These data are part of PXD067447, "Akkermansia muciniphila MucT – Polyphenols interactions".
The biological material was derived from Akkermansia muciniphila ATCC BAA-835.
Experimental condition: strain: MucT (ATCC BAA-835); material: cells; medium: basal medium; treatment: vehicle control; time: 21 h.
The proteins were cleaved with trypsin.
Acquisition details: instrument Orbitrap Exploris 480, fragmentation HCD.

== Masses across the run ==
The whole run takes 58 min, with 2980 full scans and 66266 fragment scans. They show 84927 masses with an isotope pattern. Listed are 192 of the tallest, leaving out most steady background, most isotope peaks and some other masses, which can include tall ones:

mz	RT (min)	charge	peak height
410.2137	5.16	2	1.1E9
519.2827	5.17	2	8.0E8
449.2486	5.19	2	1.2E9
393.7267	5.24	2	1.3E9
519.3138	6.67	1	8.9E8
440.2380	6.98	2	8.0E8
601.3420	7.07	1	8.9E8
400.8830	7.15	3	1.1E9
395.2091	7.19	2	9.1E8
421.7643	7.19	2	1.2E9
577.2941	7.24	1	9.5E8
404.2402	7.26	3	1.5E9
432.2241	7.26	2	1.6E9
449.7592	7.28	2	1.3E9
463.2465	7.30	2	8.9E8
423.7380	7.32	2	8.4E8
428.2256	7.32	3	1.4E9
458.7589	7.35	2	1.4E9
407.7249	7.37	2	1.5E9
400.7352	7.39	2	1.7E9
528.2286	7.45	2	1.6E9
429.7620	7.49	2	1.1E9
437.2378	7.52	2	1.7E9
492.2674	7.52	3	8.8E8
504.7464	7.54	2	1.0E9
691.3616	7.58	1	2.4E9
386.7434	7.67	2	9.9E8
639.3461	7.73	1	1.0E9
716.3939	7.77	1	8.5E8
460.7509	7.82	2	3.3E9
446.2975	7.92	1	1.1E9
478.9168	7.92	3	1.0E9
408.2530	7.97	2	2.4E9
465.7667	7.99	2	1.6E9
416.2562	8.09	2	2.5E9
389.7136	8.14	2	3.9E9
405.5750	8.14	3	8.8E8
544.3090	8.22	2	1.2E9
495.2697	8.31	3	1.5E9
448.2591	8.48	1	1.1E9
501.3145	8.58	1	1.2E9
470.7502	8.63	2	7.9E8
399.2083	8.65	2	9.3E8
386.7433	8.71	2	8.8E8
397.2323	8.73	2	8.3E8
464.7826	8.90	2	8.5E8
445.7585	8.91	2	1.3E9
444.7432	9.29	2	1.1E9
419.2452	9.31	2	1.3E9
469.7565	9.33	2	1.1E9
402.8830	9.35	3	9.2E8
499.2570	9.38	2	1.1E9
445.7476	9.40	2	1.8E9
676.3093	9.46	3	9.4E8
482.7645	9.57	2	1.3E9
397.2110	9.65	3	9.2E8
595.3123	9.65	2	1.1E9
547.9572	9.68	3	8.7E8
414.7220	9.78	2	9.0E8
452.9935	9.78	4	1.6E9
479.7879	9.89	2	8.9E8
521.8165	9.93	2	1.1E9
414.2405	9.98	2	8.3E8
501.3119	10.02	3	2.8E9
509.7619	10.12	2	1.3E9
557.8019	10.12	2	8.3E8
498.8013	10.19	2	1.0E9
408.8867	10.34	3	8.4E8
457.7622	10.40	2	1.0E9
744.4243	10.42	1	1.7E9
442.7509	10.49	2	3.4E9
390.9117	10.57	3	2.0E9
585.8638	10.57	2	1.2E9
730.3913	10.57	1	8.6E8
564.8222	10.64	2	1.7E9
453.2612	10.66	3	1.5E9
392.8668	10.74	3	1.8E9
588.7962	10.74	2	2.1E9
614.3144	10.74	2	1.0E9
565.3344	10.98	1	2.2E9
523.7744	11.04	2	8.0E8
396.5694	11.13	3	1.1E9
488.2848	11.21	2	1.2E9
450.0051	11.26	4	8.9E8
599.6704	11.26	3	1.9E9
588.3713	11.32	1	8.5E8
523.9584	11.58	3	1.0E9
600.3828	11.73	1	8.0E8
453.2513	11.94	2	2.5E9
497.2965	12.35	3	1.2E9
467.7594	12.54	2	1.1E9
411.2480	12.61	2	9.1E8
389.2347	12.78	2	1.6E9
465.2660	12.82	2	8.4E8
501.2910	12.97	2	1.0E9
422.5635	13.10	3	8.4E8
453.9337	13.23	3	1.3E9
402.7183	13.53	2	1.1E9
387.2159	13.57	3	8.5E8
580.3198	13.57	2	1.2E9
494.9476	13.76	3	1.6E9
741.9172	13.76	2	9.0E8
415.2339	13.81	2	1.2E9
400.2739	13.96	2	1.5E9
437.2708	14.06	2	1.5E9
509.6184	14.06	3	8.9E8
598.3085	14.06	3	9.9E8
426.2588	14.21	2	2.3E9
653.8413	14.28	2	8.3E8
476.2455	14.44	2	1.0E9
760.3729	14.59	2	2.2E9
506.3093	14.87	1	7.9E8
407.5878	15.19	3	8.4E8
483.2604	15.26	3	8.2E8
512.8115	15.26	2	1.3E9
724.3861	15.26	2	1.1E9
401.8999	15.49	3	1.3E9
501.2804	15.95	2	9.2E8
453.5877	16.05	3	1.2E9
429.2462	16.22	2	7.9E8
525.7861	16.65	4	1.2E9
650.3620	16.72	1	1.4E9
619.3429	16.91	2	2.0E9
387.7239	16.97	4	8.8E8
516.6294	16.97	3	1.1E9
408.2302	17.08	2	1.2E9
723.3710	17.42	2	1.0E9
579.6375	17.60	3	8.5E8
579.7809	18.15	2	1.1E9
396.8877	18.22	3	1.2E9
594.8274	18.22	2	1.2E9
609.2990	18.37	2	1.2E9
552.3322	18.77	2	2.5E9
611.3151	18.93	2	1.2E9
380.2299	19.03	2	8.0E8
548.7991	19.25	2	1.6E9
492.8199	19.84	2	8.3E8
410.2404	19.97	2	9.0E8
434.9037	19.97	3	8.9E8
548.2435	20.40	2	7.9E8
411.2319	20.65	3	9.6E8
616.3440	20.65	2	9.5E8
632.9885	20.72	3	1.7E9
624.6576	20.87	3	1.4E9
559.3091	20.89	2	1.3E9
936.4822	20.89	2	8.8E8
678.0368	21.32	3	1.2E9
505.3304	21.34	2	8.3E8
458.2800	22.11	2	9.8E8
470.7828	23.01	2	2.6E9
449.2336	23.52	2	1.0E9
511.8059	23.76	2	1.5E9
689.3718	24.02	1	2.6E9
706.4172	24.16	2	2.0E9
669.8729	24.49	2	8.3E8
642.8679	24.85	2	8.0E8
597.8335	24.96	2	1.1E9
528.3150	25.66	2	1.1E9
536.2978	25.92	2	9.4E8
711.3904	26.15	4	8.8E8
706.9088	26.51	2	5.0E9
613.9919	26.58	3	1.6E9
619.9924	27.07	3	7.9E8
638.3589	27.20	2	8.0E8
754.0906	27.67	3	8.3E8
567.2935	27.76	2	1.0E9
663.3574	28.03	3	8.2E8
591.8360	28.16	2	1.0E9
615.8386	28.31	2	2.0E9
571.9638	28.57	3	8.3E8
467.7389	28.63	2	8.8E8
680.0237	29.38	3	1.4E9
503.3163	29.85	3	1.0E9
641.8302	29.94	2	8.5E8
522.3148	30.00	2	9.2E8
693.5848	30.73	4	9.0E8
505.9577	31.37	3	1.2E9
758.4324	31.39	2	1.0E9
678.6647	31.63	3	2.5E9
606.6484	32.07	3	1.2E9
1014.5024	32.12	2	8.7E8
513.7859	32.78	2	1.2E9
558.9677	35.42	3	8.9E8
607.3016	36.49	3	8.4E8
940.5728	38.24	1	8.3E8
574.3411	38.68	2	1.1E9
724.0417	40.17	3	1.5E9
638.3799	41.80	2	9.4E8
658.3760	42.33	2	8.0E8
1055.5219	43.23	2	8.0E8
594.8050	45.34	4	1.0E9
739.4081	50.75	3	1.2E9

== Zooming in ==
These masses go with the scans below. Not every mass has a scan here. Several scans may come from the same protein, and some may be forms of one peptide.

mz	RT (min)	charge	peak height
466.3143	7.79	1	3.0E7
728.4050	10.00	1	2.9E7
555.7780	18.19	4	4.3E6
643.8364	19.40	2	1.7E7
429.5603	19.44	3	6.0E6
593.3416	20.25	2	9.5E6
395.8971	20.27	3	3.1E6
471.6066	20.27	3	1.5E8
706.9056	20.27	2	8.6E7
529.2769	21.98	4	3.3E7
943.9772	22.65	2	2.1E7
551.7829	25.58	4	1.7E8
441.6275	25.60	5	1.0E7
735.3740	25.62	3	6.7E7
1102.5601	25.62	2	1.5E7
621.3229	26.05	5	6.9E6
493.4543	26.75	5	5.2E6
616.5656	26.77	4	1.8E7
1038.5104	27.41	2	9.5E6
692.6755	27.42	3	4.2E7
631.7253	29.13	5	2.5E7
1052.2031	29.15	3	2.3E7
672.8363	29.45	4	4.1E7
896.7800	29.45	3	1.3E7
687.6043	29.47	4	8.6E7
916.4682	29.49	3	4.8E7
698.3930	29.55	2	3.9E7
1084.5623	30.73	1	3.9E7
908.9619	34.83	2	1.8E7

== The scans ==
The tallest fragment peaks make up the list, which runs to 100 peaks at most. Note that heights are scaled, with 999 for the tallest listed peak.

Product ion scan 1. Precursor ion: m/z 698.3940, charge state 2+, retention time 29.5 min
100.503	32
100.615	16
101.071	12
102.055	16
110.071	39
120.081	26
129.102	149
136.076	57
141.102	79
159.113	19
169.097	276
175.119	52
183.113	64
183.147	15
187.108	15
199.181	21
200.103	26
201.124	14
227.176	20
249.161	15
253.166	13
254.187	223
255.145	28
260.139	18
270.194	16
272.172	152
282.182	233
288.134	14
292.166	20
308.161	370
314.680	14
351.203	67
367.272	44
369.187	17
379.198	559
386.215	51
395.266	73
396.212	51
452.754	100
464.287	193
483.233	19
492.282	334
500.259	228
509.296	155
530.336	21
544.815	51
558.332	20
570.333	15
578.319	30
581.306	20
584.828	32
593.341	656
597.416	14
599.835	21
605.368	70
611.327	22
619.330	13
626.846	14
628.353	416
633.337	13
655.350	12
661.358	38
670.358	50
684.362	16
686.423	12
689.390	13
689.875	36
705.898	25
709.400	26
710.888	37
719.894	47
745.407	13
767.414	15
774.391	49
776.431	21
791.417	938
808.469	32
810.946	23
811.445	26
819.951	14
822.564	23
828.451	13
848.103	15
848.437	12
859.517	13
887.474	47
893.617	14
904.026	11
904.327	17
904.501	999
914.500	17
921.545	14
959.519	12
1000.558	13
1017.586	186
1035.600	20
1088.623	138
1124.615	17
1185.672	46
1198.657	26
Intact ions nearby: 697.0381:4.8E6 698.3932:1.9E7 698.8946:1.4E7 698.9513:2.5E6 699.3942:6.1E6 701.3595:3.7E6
Ion assignments:
- 175.119: y1
- 272.172: y2
- 386.215: y3
- 500.259: y4
- 628.353: y5
- 791.417: y6
- 396.212: y6++
- 904.501: y7
- 452.754: y7++
- 1017.586: y8
- 509.296: y8++
- 1088.623: y9
- 544.815: y9++
- 1185.672: y10
- 593.341: y10++
- 308.161: b3
- 379.198: b4
- 492.282: b5
- 605.368: b6
- 1124.615: b10
- 255.145: y2-NH3
- 369.187: y3-NH3
- 483.233: y4-NH3
- 774.391: y6-NH3
- 887.474: y7-NH3
- 1000.558: y8-NH3
- 584.828: y10-NH3++
- 183.113: a2
- 351.203: a4
- 464.287: a5
- 689.390: precursor-H2O++
- 689.875: precursor-NH3++
- 141.102: internal PA-CO
- 169.097: internal PA
- 199.181: internal IL-CO
- 227.176: internal IL
- 282.182: internal PAI
- 292.166: internal YK
- 395.266: internal PAIL
- 558.332: internal PAILY
- 686.423: internal PAILYK
- 101.071: Q immonium
- 136.076: Y immonium
Possible sequences:
#1 [-17.0265]-QVPAILYKNNPR [99%]
From: Peptidase M16 domain protein (Amuc_0576, B2UPD6)

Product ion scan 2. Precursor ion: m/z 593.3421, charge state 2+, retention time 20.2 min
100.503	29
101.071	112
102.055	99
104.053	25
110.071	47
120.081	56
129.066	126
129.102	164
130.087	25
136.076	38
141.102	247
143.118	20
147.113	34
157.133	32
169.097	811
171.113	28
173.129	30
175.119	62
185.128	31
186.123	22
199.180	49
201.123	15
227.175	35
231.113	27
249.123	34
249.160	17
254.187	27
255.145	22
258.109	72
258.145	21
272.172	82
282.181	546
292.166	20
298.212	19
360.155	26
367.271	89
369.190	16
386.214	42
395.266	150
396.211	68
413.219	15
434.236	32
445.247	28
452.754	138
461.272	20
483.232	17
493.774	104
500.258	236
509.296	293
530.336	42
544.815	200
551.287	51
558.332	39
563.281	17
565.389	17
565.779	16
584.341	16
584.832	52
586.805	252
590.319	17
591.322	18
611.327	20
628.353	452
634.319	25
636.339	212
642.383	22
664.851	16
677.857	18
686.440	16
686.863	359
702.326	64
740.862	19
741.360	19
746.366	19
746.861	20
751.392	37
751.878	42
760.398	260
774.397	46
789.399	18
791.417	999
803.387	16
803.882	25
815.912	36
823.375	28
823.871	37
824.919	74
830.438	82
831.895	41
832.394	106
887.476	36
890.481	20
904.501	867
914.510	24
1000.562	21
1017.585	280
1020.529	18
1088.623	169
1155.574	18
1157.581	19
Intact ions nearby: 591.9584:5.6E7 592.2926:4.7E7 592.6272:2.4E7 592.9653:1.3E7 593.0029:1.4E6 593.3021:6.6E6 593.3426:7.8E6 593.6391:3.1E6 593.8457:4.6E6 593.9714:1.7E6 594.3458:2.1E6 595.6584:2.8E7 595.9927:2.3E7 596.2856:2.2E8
Against scan 1, this peptide measures about 210.10 Da lighter. The peaks in common include that scan's y6, y6++, y7, y7++, y8, y8++, y9 and y9++. Shifted by that mass: that scan's b4 to 169.097 (b2 here), b5 to 282.181 (b3 here), b6 to 395.266 (b4 here), b10 to 914.510 (b8 here).
Ion assignments:
- 175.119: y1
- 272.172: y2
- 386.214: y3
- 500.258: y4
- 628.353: y5
- 791.417: y6
- 396.211: y6++
- 904.501: y7
- 452.754: y7++
- 1017.585: y8
- 509.296: y8++
- 1088.623: y9
- 544.815: y9++
- 169.097: b2
- 282.181: b3
- 395.266: b4
- 558.332: b5
- 914.510: b8
- 255.145: y2-NH3
- 369.190: y3-NH3
- 483.232: y4-NH3
- 611.327: y5-NH3
- 774.397: y6-NH3
- 887.476: y7-NH3
- 1000.562: y8-NH3
- 141.102: a2
- 254.187: a3
- 367.271: a4
- 530.336: a5
- 584.341: precursor-H2O++
- 584.832: precursor-NH3++
- 157.133: internal AI-CO
- 185.128: internal AI
- 199.180: internal IL-CO
- 227.175: internal IL
- 292.166: internal YK
- 298.212: internal AIL
- 136.076: Y immonium
Possible sequences:
#1 PAILYKNNPR [99%]
From: Peptidase M16 domain protein (Amuc_0576, B2UPD6)

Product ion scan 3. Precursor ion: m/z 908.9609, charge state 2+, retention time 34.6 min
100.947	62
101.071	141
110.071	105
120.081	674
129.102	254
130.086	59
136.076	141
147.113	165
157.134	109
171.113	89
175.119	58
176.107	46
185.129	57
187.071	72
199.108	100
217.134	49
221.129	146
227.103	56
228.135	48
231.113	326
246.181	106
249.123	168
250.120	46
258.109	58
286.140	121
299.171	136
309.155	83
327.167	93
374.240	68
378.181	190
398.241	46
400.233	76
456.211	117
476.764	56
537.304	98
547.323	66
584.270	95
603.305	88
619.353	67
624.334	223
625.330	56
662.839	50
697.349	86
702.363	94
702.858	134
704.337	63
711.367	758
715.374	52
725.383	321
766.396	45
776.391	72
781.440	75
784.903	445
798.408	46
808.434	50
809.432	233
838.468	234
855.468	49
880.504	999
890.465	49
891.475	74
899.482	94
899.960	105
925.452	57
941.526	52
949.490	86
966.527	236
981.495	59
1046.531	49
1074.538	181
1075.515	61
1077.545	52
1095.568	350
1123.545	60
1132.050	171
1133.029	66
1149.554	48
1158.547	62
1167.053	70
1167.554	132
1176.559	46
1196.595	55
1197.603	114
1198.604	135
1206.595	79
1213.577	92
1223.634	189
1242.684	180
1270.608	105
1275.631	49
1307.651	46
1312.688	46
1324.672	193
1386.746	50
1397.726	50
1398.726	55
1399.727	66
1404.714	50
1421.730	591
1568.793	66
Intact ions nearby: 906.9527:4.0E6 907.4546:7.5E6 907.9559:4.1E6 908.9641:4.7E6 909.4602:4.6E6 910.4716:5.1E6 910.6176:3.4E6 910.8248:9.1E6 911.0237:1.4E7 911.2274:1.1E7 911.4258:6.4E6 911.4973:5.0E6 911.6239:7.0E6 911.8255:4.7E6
Ion assignments:
- 147.113: y1
- 246.181: y2
- 374.240: y3
- 537.304: y4
- 624.334: y5
- 725.383: y6
- 838.468: y7
- 966.527: y8
- 1095.568: y9
- 1223.634: y10
- 1324.672: y11
- 662.839: y11++
- 1421.730: y12
- 711.367: y12++
- 1568.793: y13
- 784.903: y13++
- 249.123: b2
- 129.102: y1-H2O
- 130.086: y1-NH3
- 1206.595: y10-NH3
- 1307.651: y11-NH3
- 702.363: y12-H2O++
- 702.858: y12-NH3++
- 776.391: y13-NH3++
- 231.113: b2-H2O
- 378.181: b3-H2O
- 704.337: b6-H2O
- 1075.515: b9-NH3
- 1176.559: b10-NH3
- 221.129: a2
- 899.960: precursor-H2O++
- 171.113: internal PT-CO
- 199.108: internal PT
- 228.135: internal QV
- 258.109: internal QE
- 309.155: internal PTQ-H2O
- 327.167: internal PTQ
- 456.211: internal PTQE
- 584.270: internal PTQEQ
- 697.349: internal PTQEQL
- 101.071: Q immonium
- 120.081: F immonium
- 136.076: Y immonium
Possible sequences:
#1 FTFPTQEQLTSYQVK [99%]
From: Peptidase M16 domain protein (Amuc_0576, B2UPD6)

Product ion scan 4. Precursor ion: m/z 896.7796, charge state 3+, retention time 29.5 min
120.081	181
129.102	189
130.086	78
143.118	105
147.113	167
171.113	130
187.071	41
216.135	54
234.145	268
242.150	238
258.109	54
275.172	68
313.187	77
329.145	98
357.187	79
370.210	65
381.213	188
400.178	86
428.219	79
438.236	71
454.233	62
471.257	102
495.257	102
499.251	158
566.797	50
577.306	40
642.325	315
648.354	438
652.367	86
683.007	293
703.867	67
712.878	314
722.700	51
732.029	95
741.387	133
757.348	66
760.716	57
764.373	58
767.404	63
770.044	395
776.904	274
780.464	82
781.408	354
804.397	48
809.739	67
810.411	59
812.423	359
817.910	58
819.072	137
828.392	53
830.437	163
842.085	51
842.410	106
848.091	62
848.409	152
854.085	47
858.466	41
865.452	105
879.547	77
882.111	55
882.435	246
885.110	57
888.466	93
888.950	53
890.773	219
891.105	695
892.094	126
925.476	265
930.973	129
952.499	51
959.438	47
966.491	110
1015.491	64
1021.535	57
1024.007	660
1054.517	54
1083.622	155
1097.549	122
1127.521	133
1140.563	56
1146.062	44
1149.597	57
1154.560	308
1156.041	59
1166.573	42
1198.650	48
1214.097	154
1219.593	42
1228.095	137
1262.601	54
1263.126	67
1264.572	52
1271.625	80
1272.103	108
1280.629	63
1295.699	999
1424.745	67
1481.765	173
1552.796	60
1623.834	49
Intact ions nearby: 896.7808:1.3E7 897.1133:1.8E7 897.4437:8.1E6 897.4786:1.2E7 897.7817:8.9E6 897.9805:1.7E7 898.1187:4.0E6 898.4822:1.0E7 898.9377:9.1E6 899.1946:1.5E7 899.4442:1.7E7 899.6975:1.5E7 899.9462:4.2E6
Ion assignments:
- 147.113: y1
- 234.145: y2
- 381.213: y3
- 495.257: y4
- 642.325: y5
- 757.348: y6
- 828.392: y7
- 959.438: y8
- 1127.521: y10
- 1264.572: y11
- 817.910: y14++
- 882.435: y15++
- 1166.573: y21++
- 357.187: b3
- 925.476: b9
- 1054.517: b10
- 1424.745: b13
- 712.878: b13++
- 781.408: b14++
- 865.452: b16++
- 930.973: b17++
- 966.491: b18++
- 1024.007: b19++
- 1097.549: b20++
- 1154.560: b21++
- 1228.095: b22++
- 129.102: y1-H2O
- 130.086: y1-NH3
- 216.135: y2-H2O
- 454.233: b9-H2O++
- 703.867: b13-H2O++
- 1015.491: b19-NH3++
- 1219.593: b22-NH3++
- 1262.601: b23-H2O++
- 890.773: precursor-H2O+++
- 891.105: precursor-NH3+++
- 187.071: internal AD
- 120.081: F immonium
Possible sequences:
#1 RAEAPATLDETLRHPAMADFNFSK [99%]
From: Peptidase M16 domain protein (Amuc_0576, B2UPD6)
Looks chimeric with: AVAAGEPDGFVKTLYGAK [z=2] - b2 171.113, b3 242.150, y3 275.172, b4 313.187, b5 370.210, y4 438.236, b6 499.251, y6 652.367, y7 780.464, y10 1083.622, y11 1198.650, y12 1295.699, y14 1481.765, y15 1552.796, y16 1623.834

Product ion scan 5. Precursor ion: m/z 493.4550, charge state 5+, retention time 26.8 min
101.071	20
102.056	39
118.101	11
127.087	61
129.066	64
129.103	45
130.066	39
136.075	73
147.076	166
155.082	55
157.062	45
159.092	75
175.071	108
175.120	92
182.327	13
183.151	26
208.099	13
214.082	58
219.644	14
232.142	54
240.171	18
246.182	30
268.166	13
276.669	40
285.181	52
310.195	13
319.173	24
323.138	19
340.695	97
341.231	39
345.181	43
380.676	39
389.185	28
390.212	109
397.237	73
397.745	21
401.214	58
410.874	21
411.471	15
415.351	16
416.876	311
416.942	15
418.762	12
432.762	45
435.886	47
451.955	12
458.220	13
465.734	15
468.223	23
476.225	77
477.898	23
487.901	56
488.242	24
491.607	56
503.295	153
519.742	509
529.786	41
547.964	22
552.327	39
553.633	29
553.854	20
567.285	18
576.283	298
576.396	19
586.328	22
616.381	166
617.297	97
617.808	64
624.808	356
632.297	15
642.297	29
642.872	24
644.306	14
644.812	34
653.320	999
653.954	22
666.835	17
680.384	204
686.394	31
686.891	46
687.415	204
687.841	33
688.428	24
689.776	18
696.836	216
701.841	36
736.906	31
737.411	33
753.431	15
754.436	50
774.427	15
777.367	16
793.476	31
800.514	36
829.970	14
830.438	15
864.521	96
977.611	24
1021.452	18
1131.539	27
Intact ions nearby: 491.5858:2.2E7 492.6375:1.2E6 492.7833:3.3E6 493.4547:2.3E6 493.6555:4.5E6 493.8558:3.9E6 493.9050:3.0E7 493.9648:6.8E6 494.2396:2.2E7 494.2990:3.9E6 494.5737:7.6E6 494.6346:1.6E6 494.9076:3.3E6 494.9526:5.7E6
Ion assignments:
- 175.120: y1
- 401.214: y3
- 465.734: y8++
- 529.786: y9++
- 586.328: y10++
- 642.872: y11++
- 686.394: y12++
- 736.906: y13++
- 491.607: y13+++
- 553.633: y14+++
- 642.297: b6
- 101.071: Q immonium
- 102.056: E immonium
- 136.075: Y immonium
- 159.092: W immonium
- 686.891: y12++ isotope
- 737.411: y13++ isotope
Possible sequences:
#1 AQRDNGYWTSLLKDSQAKPER [90%]
From: Peptidase M16 domain protein (Amuc_0576, B2UPD6)
Looks chimeric with: RIAPNQLAIIASGR [z=3] - y2 232.142, y3 319.173, b3 341.231, y4 390.212, y5 503.295, b5 552.327, y6 616.381, b6 680.384, y7 687.415

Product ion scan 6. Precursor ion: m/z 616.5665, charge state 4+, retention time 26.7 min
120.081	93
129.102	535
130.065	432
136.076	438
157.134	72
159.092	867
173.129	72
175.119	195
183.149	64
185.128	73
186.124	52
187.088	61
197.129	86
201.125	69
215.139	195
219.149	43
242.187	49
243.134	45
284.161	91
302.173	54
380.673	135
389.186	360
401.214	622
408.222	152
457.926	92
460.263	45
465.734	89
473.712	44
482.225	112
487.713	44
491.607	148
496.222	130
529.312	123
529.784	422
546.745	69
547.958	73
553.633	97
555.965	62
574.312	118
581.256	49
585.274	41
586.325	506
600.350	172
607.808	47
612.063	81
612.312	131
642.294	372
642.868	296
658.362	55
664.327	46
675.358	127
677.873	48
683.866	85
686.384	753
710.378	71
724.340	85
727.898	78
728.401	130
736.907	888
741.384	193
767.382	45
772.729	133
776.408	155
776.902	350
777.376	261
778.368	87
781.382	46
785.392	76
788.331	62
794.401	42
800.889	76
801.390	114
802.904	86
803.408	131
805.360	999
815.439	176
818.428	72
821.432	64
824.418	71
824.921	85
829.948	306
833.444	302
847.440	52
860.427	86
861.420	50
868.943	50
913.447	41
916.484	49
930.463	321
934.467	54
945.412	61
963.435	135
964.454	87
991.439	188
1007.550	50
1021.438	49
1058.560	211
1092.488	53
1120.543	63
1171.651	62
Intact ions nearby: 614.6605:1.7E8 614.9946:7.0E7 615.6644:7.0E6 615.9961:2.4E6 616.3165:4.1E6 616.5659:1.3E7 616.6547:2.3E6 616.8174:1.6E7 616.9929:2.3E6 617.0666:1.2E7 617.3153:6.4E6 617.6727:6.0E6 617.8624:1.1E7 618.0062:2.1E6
The same neutral mass as scan 5, in a different charge state and at about the same time. The peaks in common include that scan's y8++, y9++, y10++, y11++, y12++, y13++, y13+++ and y14+++.
Ion assignments:
- 175.119: y1
- 401.214: y3
- 529.312: y4
- 600.350: y5
- 728.401: y6
- 815.439: y7
- 408.222: y7++
- 930.463: y8
- 465.734: y8++
- 1058.560: y9
- 529.784: y9++
- 1171.651: y10
- 586.325: y10++
- 642.868: y11++
- 686.384: y12++
- 457.926: y12+++
- 736.907: y13++
- 491.607: y13+++
- 829.948: y14++
- 553.633: y14+++
- 585.274: b5
- 642.294: b6
- 805.360: b7
- 991.439: b8
- 496.222: b8++
- 1092.488: b9
- 546.745: b9++
- 913.447: y8-NH3
- 677.873: y12-NH3++
- 727.898: y13-H2O++
- 821.432: y14-NH3++
- 788.331: b7-NH3
- 487.713: b8-NH3++
- 581.256: b10-H2O++
- 612.063: precursor-H2O++++
- 612.312: precursor-NH3++++
- 173.129: internal SL-CO
- 201.125: internal SL
- 242.187: internal LK
- 284.161: internal TSL-H2O
- 302.173: internal TSL
- 136.076: Y immonium
- 159.092: W immonium
Possible sequences:
#1 AQRDNGYWTSLLKDSQAKPER [99%]
From: Peptidase M16 domain protein (Amuc_0576, B2UPD6)

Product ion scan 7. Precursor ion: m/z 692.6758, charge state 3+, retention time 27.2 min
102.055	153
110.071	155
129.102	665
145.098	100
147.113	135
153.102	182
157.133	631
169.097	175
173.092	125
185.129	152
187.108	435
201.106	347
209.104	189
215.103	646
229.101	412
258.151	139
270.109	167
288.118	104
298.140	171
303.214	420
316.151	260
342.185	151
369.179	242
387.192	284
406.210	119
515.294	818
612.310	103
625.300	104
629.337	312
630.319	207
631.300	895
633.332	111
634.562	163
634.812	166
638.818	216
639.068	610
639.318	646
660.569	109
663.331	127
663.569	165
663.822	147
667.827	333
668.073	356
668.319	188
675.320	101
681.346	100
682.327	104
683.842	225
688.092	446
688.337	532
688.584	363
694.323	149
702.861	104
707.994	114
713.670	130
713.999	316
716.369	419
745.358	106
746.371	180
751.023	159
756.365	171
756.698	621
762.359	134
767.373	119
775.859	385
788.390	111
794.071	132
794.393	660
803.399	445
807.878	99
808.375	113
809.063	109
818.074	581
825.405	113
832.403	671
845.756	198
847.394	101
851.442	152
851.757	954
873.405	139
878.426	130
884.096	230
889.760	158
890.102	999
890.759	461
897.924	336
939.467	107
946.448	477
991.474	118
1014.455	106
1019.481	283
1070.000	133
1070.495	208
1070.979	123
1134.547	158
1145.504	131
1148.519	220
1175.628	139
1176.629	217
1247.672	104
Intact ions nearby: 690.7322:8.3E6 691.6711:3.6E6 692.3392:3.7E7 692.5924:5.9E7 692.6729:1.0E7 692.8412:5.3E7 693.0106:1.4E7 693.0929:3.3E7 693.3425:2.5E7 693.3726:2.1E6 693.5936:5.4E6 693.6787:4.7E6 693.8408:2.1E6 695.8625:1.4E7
Ion assignments:
- 147.113: y1
- 406.210: y4
- 633.332: y6
- 1014.455: y9
- 1145.504: y10
- 694.323: y12++
- 775.859: y13++
- 832.403: y14++
- 897.924: y15++
- 946.448: y16++
- 631.300: y16+++
- 185.129: b2
- 803.399: b7
- 129.102: y1-H2O
- 745.358: y7-NH3
- 157.133: a2
- 102.055: E immonium
- 110.071: H immonium
Possible sequences:
#1 AIPMIYNKMDHEVQGAMK [99%]
From: Peptidase M16 domain protein (Amuc_0576, B2UPD6)

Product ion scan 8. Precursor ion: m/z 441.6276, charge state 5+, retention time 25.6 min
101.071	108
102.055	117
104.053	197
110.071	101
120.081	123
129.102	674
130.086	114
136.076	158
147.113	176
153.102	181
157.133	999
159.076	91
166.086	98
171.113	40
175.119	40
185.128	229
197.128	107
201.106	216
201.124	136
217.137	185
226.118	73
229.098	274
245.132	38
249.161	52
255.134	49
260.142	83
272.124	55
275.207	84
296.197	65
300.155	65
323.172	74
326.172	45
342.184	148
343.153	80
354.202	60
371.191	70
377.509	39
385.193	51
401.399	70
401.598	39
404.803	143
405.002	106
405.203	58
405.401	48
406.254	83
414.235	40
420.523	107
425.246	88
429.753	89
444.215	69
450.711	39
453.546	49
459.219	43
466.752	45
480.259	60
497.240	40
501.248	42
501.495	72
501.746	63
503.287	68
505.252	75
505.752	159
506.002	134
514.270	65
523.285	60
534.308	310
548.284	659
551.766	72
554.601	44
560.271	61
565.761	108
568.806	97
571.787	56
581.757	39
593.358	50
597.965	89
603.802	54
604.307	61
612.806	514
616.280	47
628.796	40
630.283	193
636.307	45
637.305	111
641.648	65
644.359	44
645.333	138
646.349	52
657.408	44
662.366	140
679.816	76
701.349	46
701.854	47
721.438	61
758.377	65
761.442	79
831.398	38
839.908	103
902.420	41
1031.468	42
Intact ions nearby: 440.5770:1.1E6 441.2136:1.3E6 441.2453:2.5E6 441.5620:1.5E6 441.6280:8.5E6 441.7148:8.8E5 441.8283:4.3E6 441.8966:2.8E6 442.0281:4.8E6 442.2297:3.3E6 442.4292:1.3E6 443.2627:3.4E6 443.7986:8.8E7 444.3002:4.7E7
Against scan 7, the neutral mass is about 128.10 Da heavier. The peaks in common include scan 7's b2 and y1. Shifted by that mass, divided by the ion's charge: scan 7's y4 to 534.308 (y5 here), y6 to 761.442 (y7 here), y12++ to 758.377 (y13++ here), y13++ to 839.908 (y14++ here).
Ion assignments:
- 147.113: y1
- 275.207: y2
- 406.254: y3
- 534.308: y5
- 662.366: y6
- 761.442: y7
- 514.270: y9++
- 571.787: y10++
- 637.305: y11++
- 701.349: y12++
- 758.377: y13++
- 839.908: y14++
- 560.271: y14+++
- 597.965: y15+++
- 641.648: y16+++
- 404.803: y17^5
- 185.128: b2
- 129.102: y1-H2O
- 130.086: y1-NH3
- 645.333: y6-NH3
- 323.172: y6-NH3++
- 505.752: y9-NH3++
- 628.796: y11-NH3++
- 831.398: y14-NH3++
- 157.133: a2
- 342.184: internal IPM
- 505.252: internal PMIY
- 101.071: Q immonium
- 102.055: E immonium
- 104.053: M immonium
- 110.071: H immonium
- 136.076: Y immonium
- 405.002: y17^5 isotope
- 405.203: y17^5 2nd isotope
- 405.401: y17^5 3rd isotope
- 701.854: y12++ isotope
Possible sequences:
#1 AIPMIYNKMDHEVQGAMKK [99%]
From: Peptidase M16 domain protein (Amuc_0576, B2UPD6)

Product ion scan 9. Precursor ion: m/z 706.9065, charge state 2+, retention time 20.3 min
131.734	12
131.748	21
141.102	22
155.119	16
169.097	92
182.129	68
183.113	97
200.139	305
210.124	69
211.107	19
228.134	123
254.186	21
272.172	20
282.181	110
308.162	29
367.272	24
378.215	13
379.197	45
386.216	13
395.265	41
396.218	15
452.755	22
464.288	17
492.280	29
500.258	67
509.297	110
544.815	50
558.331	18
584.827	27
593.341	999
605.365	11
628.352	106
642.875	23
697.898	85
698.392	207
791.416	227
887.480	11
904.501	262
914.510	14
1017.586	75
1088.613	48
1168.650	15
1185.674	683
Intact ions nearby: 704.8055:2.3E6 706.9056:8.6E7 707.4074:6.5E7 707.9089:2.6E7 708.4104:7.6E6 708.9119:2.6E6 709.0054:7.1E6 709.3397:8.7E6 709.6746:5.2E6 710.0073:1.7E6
Relative to scan 1, the neutral mass is about 17.03 Da heavier. Shared peaks include scan 1's y7, y7++, y8, y8++, y9, y9++, y10 and y10++.
Ion assignments:
- 272.172: y2
- 386.216: y3
- 500.258: y4
- 628.352: y5
- 791.416: y6
- 904.501: y7
- 452.755: y7++
- 1017.586: y8
- 509.297: y8++
- 1088.613: y9
- 544.815: y9++
- 1185.674: y10
- 593.341: y10++
- 642.875: y11++
- 228.134: b2
- 887.480: y7-NH3
- 1168.650: y10-NH3
- 584.827: y10-NH3++
- 210.124: b2-H2O
- 211.107: b2-NH3
- 308.162: b3-NH3
- 378.215: b4-H2O
- 379.197: b4-NH3
- 492.280: b5-NH3
- 605.365: b6-NH3
- 200.139: a2
- 697.898: precursor-H2O++
- 698.392: precursor-NH3++
- 141.102: internal PA-CO
- 169.097: internal PA
- 282.181: internal PAI
- 395.265: internal PAIL
- 558.331: internal PAILY
Possible sequences:
#1 QVPAILYKNNPR [99%]
From: Peptidase M16 domain protein (Amuc_0576, B2UPD6)

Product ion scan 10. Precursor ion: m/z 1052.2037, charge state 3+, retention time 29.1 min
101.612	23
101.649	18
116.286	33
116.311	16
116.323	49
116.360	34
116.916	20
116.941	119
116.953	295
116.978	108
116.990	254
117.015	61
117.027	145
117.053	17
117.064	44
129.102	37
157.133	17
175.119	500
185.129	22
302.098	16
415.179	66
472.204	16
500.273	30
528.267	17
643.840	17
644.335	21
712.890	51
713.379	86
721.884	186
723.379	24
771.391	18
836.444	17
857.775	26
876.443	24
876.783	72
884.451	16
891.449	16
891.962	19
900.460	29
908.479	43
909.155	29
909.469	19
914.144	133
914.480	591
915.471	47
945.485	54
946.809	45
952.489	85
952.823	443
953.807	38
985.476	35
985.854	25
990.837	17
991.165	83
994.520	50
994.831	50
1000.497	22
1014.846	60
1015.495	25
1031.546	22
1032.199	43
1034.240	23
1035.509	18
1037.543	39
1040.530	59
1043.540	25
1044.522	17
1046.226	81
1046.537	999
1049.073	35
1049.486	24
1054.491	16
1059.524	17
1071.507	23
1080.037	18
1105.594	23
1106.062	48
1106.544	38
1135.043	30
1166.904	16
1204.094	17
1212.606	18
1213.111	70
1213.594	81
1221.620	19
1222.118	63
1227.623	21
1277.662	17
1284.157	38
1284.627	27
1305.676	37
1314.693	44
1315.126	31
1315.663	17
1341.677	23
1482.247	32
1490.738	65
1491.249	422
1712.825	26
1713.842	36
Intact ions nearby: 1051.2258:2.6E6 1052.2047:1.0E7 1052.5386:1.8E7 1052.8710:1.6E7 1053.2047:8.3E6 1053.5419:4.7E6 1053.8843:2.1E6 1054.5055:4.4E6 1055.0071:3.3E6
Ion assignments:
- 175.119: y1
- 945.485: y8
- 1059.524: y9
- 643.840: y11++
- 721.884: y12++
- 900.460: y15++
- 1221.620: y21++
- 952.489: y25+++
- 185.129: b2
- 415.179: b4
- 528.267: b5
- 713.379: b7
- 884.451: b9
- 1712.825: b16
- 1490.738: b27++
- 712.890: y12-H2O++
- 891.449: y15-H2O++
- 891.962: y15-NH3++
- 1212.606: y21-H2O++
- 1213.111: y21-NH3++
- 1305.676: y23-NH3++
- 1315.663: b24-NH3++
- 1482.247: b27-NH3++
- 157.133: a2
- 500.273: a5
- 1046.537: precursor-NH3+++
- 302.098: internal ADD
- 1713.842: b16 isotope
Possible sequences:
#1 IADDLGKGNITQEELDRARNPILNSMDR [90%]
From: Peptidase M16 domain protein (Amuc_0576, B2UPD6)

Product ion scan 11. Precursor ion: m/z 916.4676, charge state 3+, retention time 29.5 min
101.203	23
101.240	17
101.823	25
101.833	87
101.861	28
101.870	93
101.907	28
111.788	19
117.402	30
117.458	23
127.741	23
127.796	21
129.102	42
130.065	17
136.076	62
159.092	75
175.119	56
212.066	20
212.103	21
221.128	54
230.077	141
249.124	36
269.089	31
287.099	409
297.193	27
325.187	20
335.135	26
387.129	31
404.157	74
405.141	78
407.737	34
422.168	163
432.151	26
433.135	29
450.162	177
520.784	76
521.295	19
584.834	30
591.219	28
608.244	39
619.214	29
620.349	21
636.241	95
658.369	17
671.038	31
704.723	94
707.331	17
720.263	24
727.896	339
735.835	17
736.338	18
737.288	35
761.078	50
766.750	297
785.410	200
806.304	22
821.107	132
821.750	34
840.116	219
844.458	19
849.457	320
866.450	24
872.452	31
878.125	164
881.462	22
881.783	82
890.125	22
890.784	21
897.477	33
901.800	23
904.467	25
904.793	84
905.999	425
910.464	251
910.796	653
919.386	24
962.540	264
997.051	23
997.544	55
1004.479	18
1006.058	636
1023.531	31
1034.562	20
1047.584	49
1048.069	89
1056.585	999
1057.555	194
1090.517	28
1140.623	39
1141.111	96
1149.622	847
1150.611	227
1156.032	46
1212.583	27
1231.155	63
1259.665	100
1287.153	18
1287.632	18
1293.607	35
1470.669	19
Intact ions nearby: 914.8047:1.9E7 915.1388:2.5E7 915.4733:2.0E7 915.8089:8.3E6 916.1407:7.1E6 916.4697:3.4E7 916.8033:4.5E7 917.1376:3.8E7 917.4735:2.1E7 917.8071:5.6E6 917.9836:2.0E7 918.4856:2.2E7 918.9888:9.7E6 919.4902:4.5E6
Ion assignments:
- 175.119: y1
- 658.369: y5
- 407.737: y6++
- 520.784: y8++
- 584.834: y9++
- 620.349: y10++
- 727.896: y12++
- 785.410: y13++
- 849.457: y14++
- 905.999: y15++
- 962.540: y16++
- 1006.058: y17++
- 1056.585: y18++
- 1149.622: y19++
- 1231.155: y20++
- 821.107: y20+++
- 1259.665: y21++
- 840.116: y21+++
- 878.125: y22+++
- 230.077: b2
- 287.099: b3
- 450.162: b4
- 636.241: b5
- 737.288: b6
- 1293.607: b11
- 1287.153: b22++
- 1023.531: y8-NH3
- 897.477: y15-NH3++
- 997.051: y17-H2O++
- 997.544: y17-NH3++
- 1047.584: y18-H2O++
- 1048.069: y18-NH3++
- 1140.623: y19-H2O++
- 1141.111: y19-NH3++
- 212.066: b2-H2O
- 269.089: b3-H2O
- 432.151: b4-H2O
- 433.135: b4-NH3
- 619.214: b5-NH3
- 720.263: b6-NH3
- 806.304: b7-H2O
- 422.168: a4
- 608.244: a5
- 910.464: precursor-H2O+++
- 910.796: precursor-NH3+++
- 297.193: internal AKP
- 335.135: internal NGY
- 136.076: Y immonium
- 159.092: W immonium
Possible sequences:
#1 DNGYWTSLLKDSQAKPERLNQQR [99%]
From: Peptidase M16 domain protein (Amuc_0576, B2UPD6)

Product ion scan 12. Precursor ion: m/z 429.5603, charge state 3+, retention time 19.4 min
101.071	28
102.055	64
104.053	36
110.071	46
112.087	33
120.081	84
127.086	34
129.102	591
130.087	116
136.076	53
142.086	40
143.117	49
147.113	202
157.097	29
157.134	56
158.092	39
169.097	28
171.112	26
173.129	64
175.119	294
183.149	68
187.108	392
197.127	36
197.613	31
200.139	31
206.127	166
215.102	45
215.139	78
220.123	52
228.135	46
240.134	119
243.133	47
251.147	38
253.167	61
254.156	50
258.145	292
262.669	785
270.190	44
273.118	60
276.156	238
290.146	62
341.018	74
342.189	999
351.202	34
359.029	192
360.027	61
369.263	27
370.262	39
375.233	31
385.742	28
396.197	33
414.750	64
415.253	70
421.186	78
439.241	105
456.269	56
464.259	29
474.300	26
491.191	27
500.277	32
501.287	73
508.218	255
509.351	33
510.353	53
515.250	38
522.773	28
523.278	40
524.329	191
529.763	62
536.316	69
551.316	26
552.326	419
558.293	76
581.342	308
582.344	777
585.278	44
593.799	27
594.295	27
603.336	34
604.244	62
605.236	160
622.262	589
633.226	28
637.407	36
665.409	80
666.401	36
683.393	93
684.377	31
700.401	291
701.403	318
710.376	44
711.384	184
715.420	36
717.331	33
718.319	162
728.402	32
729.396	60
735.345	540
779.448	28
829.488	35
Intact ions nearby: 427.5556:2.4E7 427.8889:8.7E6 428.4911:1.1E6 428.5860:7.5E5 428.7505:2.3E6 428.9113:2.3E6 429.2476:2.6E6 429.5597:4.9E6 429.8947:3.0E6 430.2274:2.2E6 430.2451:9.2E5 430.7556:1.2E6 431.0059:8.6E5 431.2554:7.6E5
Ion assignments:
- 175.119: y1
- 290.146: y2
- 421.186: y3
- 508.218: y4
- 622.262: y5
- 735.345: y6
- 342.189: b3
- 439.241: b4
- 220.123: b4++
- 552.326: b5
- 665.409: b6
- 779.448: b7
- 158.092: y1-NH3
- 273.118: y2-NH3
- 491.191: y4-NH3
- 604.244: y5-H2O
- 605.236: y5-NH3
- 717.331: y6-H2O
- 718.319: y6-NH3
- 524.329: a5
- 104.053: M immonium
- 112.087: R-NH3 immonium
Possible sequences:
#1 ARNPILNSMDR [99%]
From: Peptidase M16 domain protein (Amuc_0576, B2UPD6)

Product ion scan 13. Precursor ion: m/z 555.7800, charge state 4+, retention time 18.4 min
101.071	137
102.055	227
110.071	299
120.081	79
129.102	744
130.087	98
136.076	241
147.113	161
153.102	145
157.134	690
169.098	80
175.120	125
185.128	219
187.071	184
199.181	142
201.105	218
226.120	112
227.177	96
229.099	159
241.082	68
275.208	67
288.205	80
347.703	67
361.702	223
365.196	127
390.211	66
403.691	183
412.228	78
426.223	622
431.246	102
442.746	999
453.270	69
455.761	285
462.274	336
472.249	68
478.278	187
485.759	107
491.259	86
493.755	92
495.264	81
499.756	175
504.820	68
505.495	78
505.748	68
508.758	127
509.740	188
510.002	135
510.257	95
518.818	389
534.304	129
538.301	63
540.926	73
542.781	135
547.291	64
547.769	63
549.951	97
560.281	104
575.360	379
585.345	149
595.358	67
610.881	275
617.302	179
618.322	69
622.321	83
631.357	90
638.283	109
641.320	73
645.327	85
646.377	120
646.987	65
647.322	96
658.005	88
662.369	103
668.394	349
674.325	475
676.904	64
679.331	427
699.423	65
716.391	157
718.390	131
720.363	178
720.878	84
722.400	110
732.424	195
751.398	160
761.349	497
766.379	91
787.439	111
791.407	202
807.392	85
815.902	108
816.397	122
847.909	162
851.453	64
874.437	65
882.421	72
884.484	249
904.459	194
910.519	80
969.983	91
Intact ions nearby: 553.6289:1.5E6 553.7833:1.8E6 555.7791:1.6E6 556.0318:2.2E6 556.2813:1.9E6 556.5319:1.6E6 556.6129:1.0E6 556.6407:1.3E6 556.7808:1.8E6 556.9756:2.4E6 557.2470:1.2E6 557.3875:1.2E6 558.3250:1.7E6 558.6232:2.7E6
Against scan 8, this peptide measures about 15.99 Da heavier. The peaks in common include scan 8's b2, y1, y2, y5 and y6. Moved by the same mass, divided by the ion's charge: that scan's y13++ to 766.379, y14++ to 847.909, y16+++ to 646.987.
Ion assignments:
- 147.113: y1
- 275.208: y2
- 534.304: y5
- 662.369: y6
- 766.379: y13++
- 847.909: y14++
- 904.459: y15++
- 969.983: y16++
- 646.987: y16+++
- 679.331: y17+++
- 185.128: b2
- 129.102: y1-H2O
- 130.087: y1-NH3
- 645.327: y6-NH3
- 505.748: y9-NH3++
- 157.134: a2
- 101.071: Q immonium
- 102.055: E immonium
- 110.071: H immonium
- 136.076: Y immonium
- 647.322: y16+++ isotope
Possible sequences:
#1 AIPMIYNKM[+15.9949]DHEVQGAMKK [98%]
From: Peptidase M16 domain protein (Amuc_0576, B2UPD6)

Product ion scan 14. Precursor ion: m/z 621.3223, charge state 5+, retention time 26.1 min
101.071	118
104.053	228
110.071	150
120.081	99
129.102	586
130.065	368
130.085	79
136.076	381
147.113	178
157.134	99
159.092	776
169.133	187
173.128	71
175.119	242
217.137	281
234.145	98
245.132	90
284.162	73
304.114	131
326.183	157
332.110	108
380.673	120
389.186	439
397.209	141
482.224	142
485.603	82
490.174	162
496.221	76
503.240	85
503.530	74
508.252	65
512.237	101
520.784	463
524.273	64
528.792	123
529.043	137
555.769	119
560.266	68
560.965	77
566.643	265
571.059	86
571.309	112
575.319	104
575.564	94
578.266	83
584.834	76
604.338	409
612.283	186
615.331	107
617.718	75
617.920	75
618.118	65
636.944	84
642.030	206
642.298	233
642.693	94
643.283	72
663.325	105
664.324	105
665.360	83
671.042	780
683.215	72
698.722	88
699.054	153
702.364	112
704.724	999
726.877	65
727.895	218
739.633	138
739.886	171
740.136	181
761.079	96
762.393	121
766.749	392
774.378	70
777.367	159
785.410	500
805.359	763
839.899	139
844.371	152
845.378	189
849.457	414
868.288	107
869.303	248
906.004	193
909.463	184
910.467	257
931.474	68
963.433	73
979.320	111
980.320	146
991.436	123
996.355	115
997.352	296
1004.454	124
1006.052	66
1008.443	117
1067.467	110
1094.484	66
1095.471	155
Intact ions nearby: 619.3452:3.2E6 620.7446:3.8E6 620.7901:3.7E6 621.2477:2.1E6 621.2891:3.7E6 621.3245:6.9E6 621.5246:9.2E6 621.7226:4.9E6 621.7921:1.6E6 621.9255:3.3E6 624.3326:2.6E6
Compared with scan 11, this peptide measures about 355.19 Da heavier. Recurring here: that scan's y1, y8++, y9++, y12++, y13++, y14++, y15++ and y17++. Shifted by that mass: scan 11's b3 to 642.298 (b6 here), b4 to 805.359 (b7 here), b5 to 991.436 (b8 here).
Ion assignments:
- 175.119: y1
- 520.784: y8++
- 584.834: y9++
- 727.895: y12++
- 485.603: y12+++
- 785.410: y13++
- 849.457: y14++
- 566.643: y14+++
- 906.004: y15++
- 604.338: y15+++
- 642.030: y16+++
- 1006.052: y17++
- 671.042: y17+++
- 704.724: y18+++
- 766.749: y19+++
- 642.298: b6
- 805.359: b7
- 991.436: b8
- 496.221: b8++
- 777.367: a7
- 617.718: precursor-H2O^5
- 617.920: precursor-NH3^5
- 101.071: Q immonium
- 136.076: Y immonium
- 159.092: W immonium
- 618.118: precursor-NH3^5 isotope
Possible sequences:
#1 AQRDNGYWTSLLKDSQAKPERLNQQR [90%]
From: Peptidase M16 domain protein (Amuc_0576, B2UPD6)

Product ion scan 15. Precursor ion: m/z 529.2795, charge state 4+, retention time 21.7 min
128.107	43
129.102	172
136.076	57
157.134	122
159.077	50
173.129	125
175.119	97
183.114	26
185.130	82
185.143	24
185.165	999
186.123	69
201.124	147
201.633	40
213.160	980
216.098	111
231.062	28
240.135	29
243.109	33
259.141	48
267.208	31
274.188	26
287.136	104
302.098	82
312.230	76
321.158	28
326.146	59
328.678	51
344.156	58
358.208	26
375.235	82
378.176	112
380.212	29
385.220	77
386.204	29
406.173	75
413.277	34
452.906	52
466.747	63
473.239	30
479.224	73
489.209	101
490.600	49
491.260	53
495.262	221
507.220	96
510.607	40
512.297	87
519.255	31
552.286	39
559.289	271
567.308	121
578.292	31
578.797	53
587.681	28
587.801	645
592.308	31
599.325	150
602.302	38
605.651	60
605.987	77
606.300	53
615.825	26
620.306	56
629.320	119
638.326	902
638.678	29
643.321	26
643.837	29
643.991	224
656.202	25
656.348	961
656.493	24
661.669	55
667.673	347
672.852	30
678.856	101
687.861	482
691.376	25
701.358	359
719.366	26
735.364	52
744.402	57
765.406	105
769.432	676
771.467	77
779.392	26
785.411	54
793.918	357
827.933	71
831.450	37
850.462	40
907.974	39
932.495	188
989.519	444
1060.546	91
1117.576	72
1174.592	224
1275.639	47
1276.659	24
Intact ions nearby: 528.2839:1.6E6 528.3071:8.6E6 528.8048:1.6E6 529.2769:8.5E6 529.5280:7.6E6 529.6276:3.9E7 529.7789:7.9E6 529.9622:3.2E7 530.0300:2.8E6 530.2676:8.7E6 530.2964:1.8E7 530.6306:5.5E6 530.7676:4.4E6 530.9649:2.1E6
Compared with scan 10, this peptide measures about 1040.50 Da lighter. Recurring here: that scan's b2 and y1. Moved by the same mass, divided by the ion's charge: that scan's y12++ to 201.633 (y3++ here), y15++ to 380.212 (y6++ here), y21++ to 701.358 (y12++ here), y25+++ to 605.651 (y16+++ here).
Ion assignments:
- 175.119: y1
- 201.633: y3++
- 380.212: y6++
- 1117.576: y9
- 559.289: y9++
- 615.825: y10++
- 672.852: y11++
- 701.358: y12++
- 765.406: y13++
- 510.607: y13+++
- 793.918: y14++
- 850.462: y15++
- 567.308: y15+++
- 907.974: y16++
- 605.651: y16+++
- 643.991: y17+++
- 667.673: y18+++
- 185.130: b2
- 785.411: y14-NH3++
- 157.134: a2
- 605.987: y16+++ isotope
Possible sequences:
#1 IADDLGKGNITQEELDRAR [98%]
From: Peptidase M16 domain protein (Amuc_0576, B2UPD6)

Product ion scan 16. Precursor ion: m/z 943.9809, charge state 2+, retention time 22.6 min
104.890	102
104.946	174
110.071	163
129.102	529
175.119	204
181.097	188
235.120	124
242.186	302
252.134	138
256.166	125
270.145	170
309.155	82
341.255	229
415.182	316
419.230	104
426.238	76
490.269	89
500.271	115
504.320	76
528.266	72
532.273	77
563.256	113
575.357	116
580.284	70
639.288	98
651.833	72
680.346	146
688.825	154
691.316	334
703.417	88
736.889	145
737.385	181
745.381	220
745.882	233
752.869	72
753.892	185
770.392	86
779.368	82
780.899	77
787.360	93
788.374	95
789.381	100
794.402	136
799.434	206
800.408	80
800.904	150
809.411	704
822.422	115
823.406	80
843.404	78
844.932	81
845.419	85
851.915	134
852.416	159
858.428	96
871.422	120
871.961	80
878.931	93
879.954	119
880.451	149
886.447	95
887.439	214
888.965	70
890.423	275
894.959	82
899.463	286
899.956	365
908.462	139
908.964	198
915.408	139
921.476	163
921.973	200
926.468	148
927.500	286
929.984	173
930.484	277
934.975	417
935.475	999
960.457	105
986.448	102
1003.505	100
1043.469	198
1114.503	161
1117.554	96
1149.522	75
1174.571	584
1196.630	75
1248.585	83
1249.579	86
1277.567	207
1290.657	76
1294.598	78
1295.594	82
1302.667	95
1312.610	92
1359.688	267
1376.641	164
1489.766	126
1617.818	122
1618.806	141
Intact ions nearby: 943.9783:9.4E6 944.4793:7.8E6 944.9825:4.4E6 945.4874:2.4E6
Compared with scan 15, the neutral mass is about 227.14 Da lighter. Recurring here: scan 15's y1. Shifted by that mass, divided by the ion's charge: that scan's y9 to 890.423 (y7 here), y13++ to 651.833 (y11++ here), y14++ to 680.346 (y12++ here), y15++ to 736.889 (y13++ here), y16++ to 794.402 (y14++ here).
Ion assignments:
- 175.119: y1
- 532.273: y4
- 789.381: y6
- 890.423: y7
- 1003.505: y8
- 1117.554: y9
- 1174.571: y10
- 1302.667: y11
- 651.833: y11++
- 1359.688: y12
- 680.346: y12++
- 736.889: y13++
- 794.402: y14++
- 851.915: y15++
- 887.439: y16++
- 415.182: b4
- 528.266: b5
- 843.404: y15-NH3++
- 490.269: b10-H2O++
- 500.271: a5
- 934.975: precursor-H2O++
- 737.385: y13++ isotope
- 852.416: y15++ isotope
Possible sequences:
#1 IADDLGKGNITQEELDR [99%]
From: Peptidase M16 domain protein (Amuc_0576, B2UPD6)

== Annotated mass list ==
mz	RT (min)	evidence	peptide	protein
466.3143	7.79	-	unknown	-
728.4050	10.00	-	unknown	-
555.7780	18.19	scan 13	AIPMIYNKM[+15.9949]DHEVQGAMKK	Peptidase M16 domain protein (B2UPD6)
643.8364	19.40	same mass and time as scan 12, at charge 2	ARNPILNSMDR	Peptidase M16 domain protein (B2UPD6)
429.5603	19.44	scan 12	ARNPILNSMDR	Peptidase M16 domain protein (B2UPD6)
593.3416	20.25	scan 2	PAILYKNNPR	Peptidase M16 domain protein (B2UPD6)
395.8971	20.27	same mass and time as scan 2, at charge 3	PAILYKNNPR	Peptidase M16 domain protein (B2UPD6)
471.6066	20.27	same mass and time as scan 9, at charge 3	QVPAILYKNNPR	Peptidase M16 domain protein (B2UPD6)
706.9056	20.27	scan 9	QVPAILYKNNPR	Peptidase M16 domain protein (B2UPD6)
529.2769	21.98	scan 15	IADDLGKGNITQEELDRAR	Peptidase M16 domain protein (B2UPD6)
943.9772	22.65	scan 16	IADDLGKGNITQEELDR	Peptidase M16 domain protein (B2UPD6)
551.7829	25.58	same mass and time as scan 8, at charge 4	AIPMIYNKMDHEVQGAMKK	Peptidase M16 domain protein (B2UPD6)
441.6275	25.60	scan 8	AIPMIYNKMDHEVQGAMKK	Peptidase M16 domain protein (B2UPD6)
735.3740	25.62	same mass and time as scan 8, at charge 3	AIPMIYNKMDHEVQGAMKK	Peptidase M16 domain protein (B2UPD6)
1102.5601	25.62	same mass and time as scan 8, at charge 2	AIPMIYNKMDHEVQGAMKK	Peptidase M16 domain protein (B2UPD6)
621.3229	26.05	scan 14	AQRDNGYWTSLLKDSQAKPERLNQQR	Peptidase M16 domain protein (B2UPD6)
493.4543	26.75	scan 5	AQRDNGYWTSLLKDSQAKPER	Peptidase M16 domain protein (B2UPD6)
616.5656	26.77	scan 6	AQRDNGYWTSLLKDSQAKPER	Peptidase M16 domain protein (B2UPD6)
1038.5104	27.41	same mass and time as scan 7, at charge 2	AIPMIYNKMDHEVQGAMK	Peptidase M16 domain protein (B2UPD6)
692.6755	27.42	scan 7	AIPMIYNKMDHEVQGAMK	Peptidase M16 domain protein (B2UPD6)
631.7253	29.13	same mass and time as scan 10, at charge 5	IADDLGKGNITQEELDRARNPILNSMDR	Peptidase M16 domain protein (B2UPD6)
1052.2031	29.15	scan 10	IADDLGKGNITQEELDRARNPILNSMDR	Peptidase M16 domain protein (B2UPD6)
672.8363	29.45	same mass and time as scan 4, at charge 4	RAEAPATLDETLRHPAMADFNFSK	Peptidase M16 domain protein (B2UPD6)
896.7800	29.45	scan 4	RAEAPATLDETLRHPAMADFNFSK	Peptidase M16 domain protein (B2UPD6)
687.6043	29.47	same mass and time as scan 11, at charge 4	DNGYWTSLLKDSQAKPERLNQQR	Peptidase M16 domain protein (B2UPD6)
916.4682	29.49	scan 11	DNGYWTSLLKDSQAKPERLNQQR	Peptidase M16 domain protein (B2UPD6)
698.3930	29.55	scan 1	[-17.0265]-QVPAILYKNNPR	Peptidase M16 domain protein (B2UPD6)
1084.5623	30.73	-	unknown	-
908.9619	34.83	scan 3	FTFPTQEQLTSYQVK	Peptidase M16 domain protein (B2UPD6)

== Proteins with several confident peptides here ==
- Scans 1, 2, 3, 4, 5, 6, 7, 8, 9, 10, 11, 12, 13, 14, 15 and 16: 13 peptides of Peptidase M16 domain protein (Amuc_0576, B2UPD6). These scans cover residues 619-664, 706-729 and 822-875 of its 1442 residues.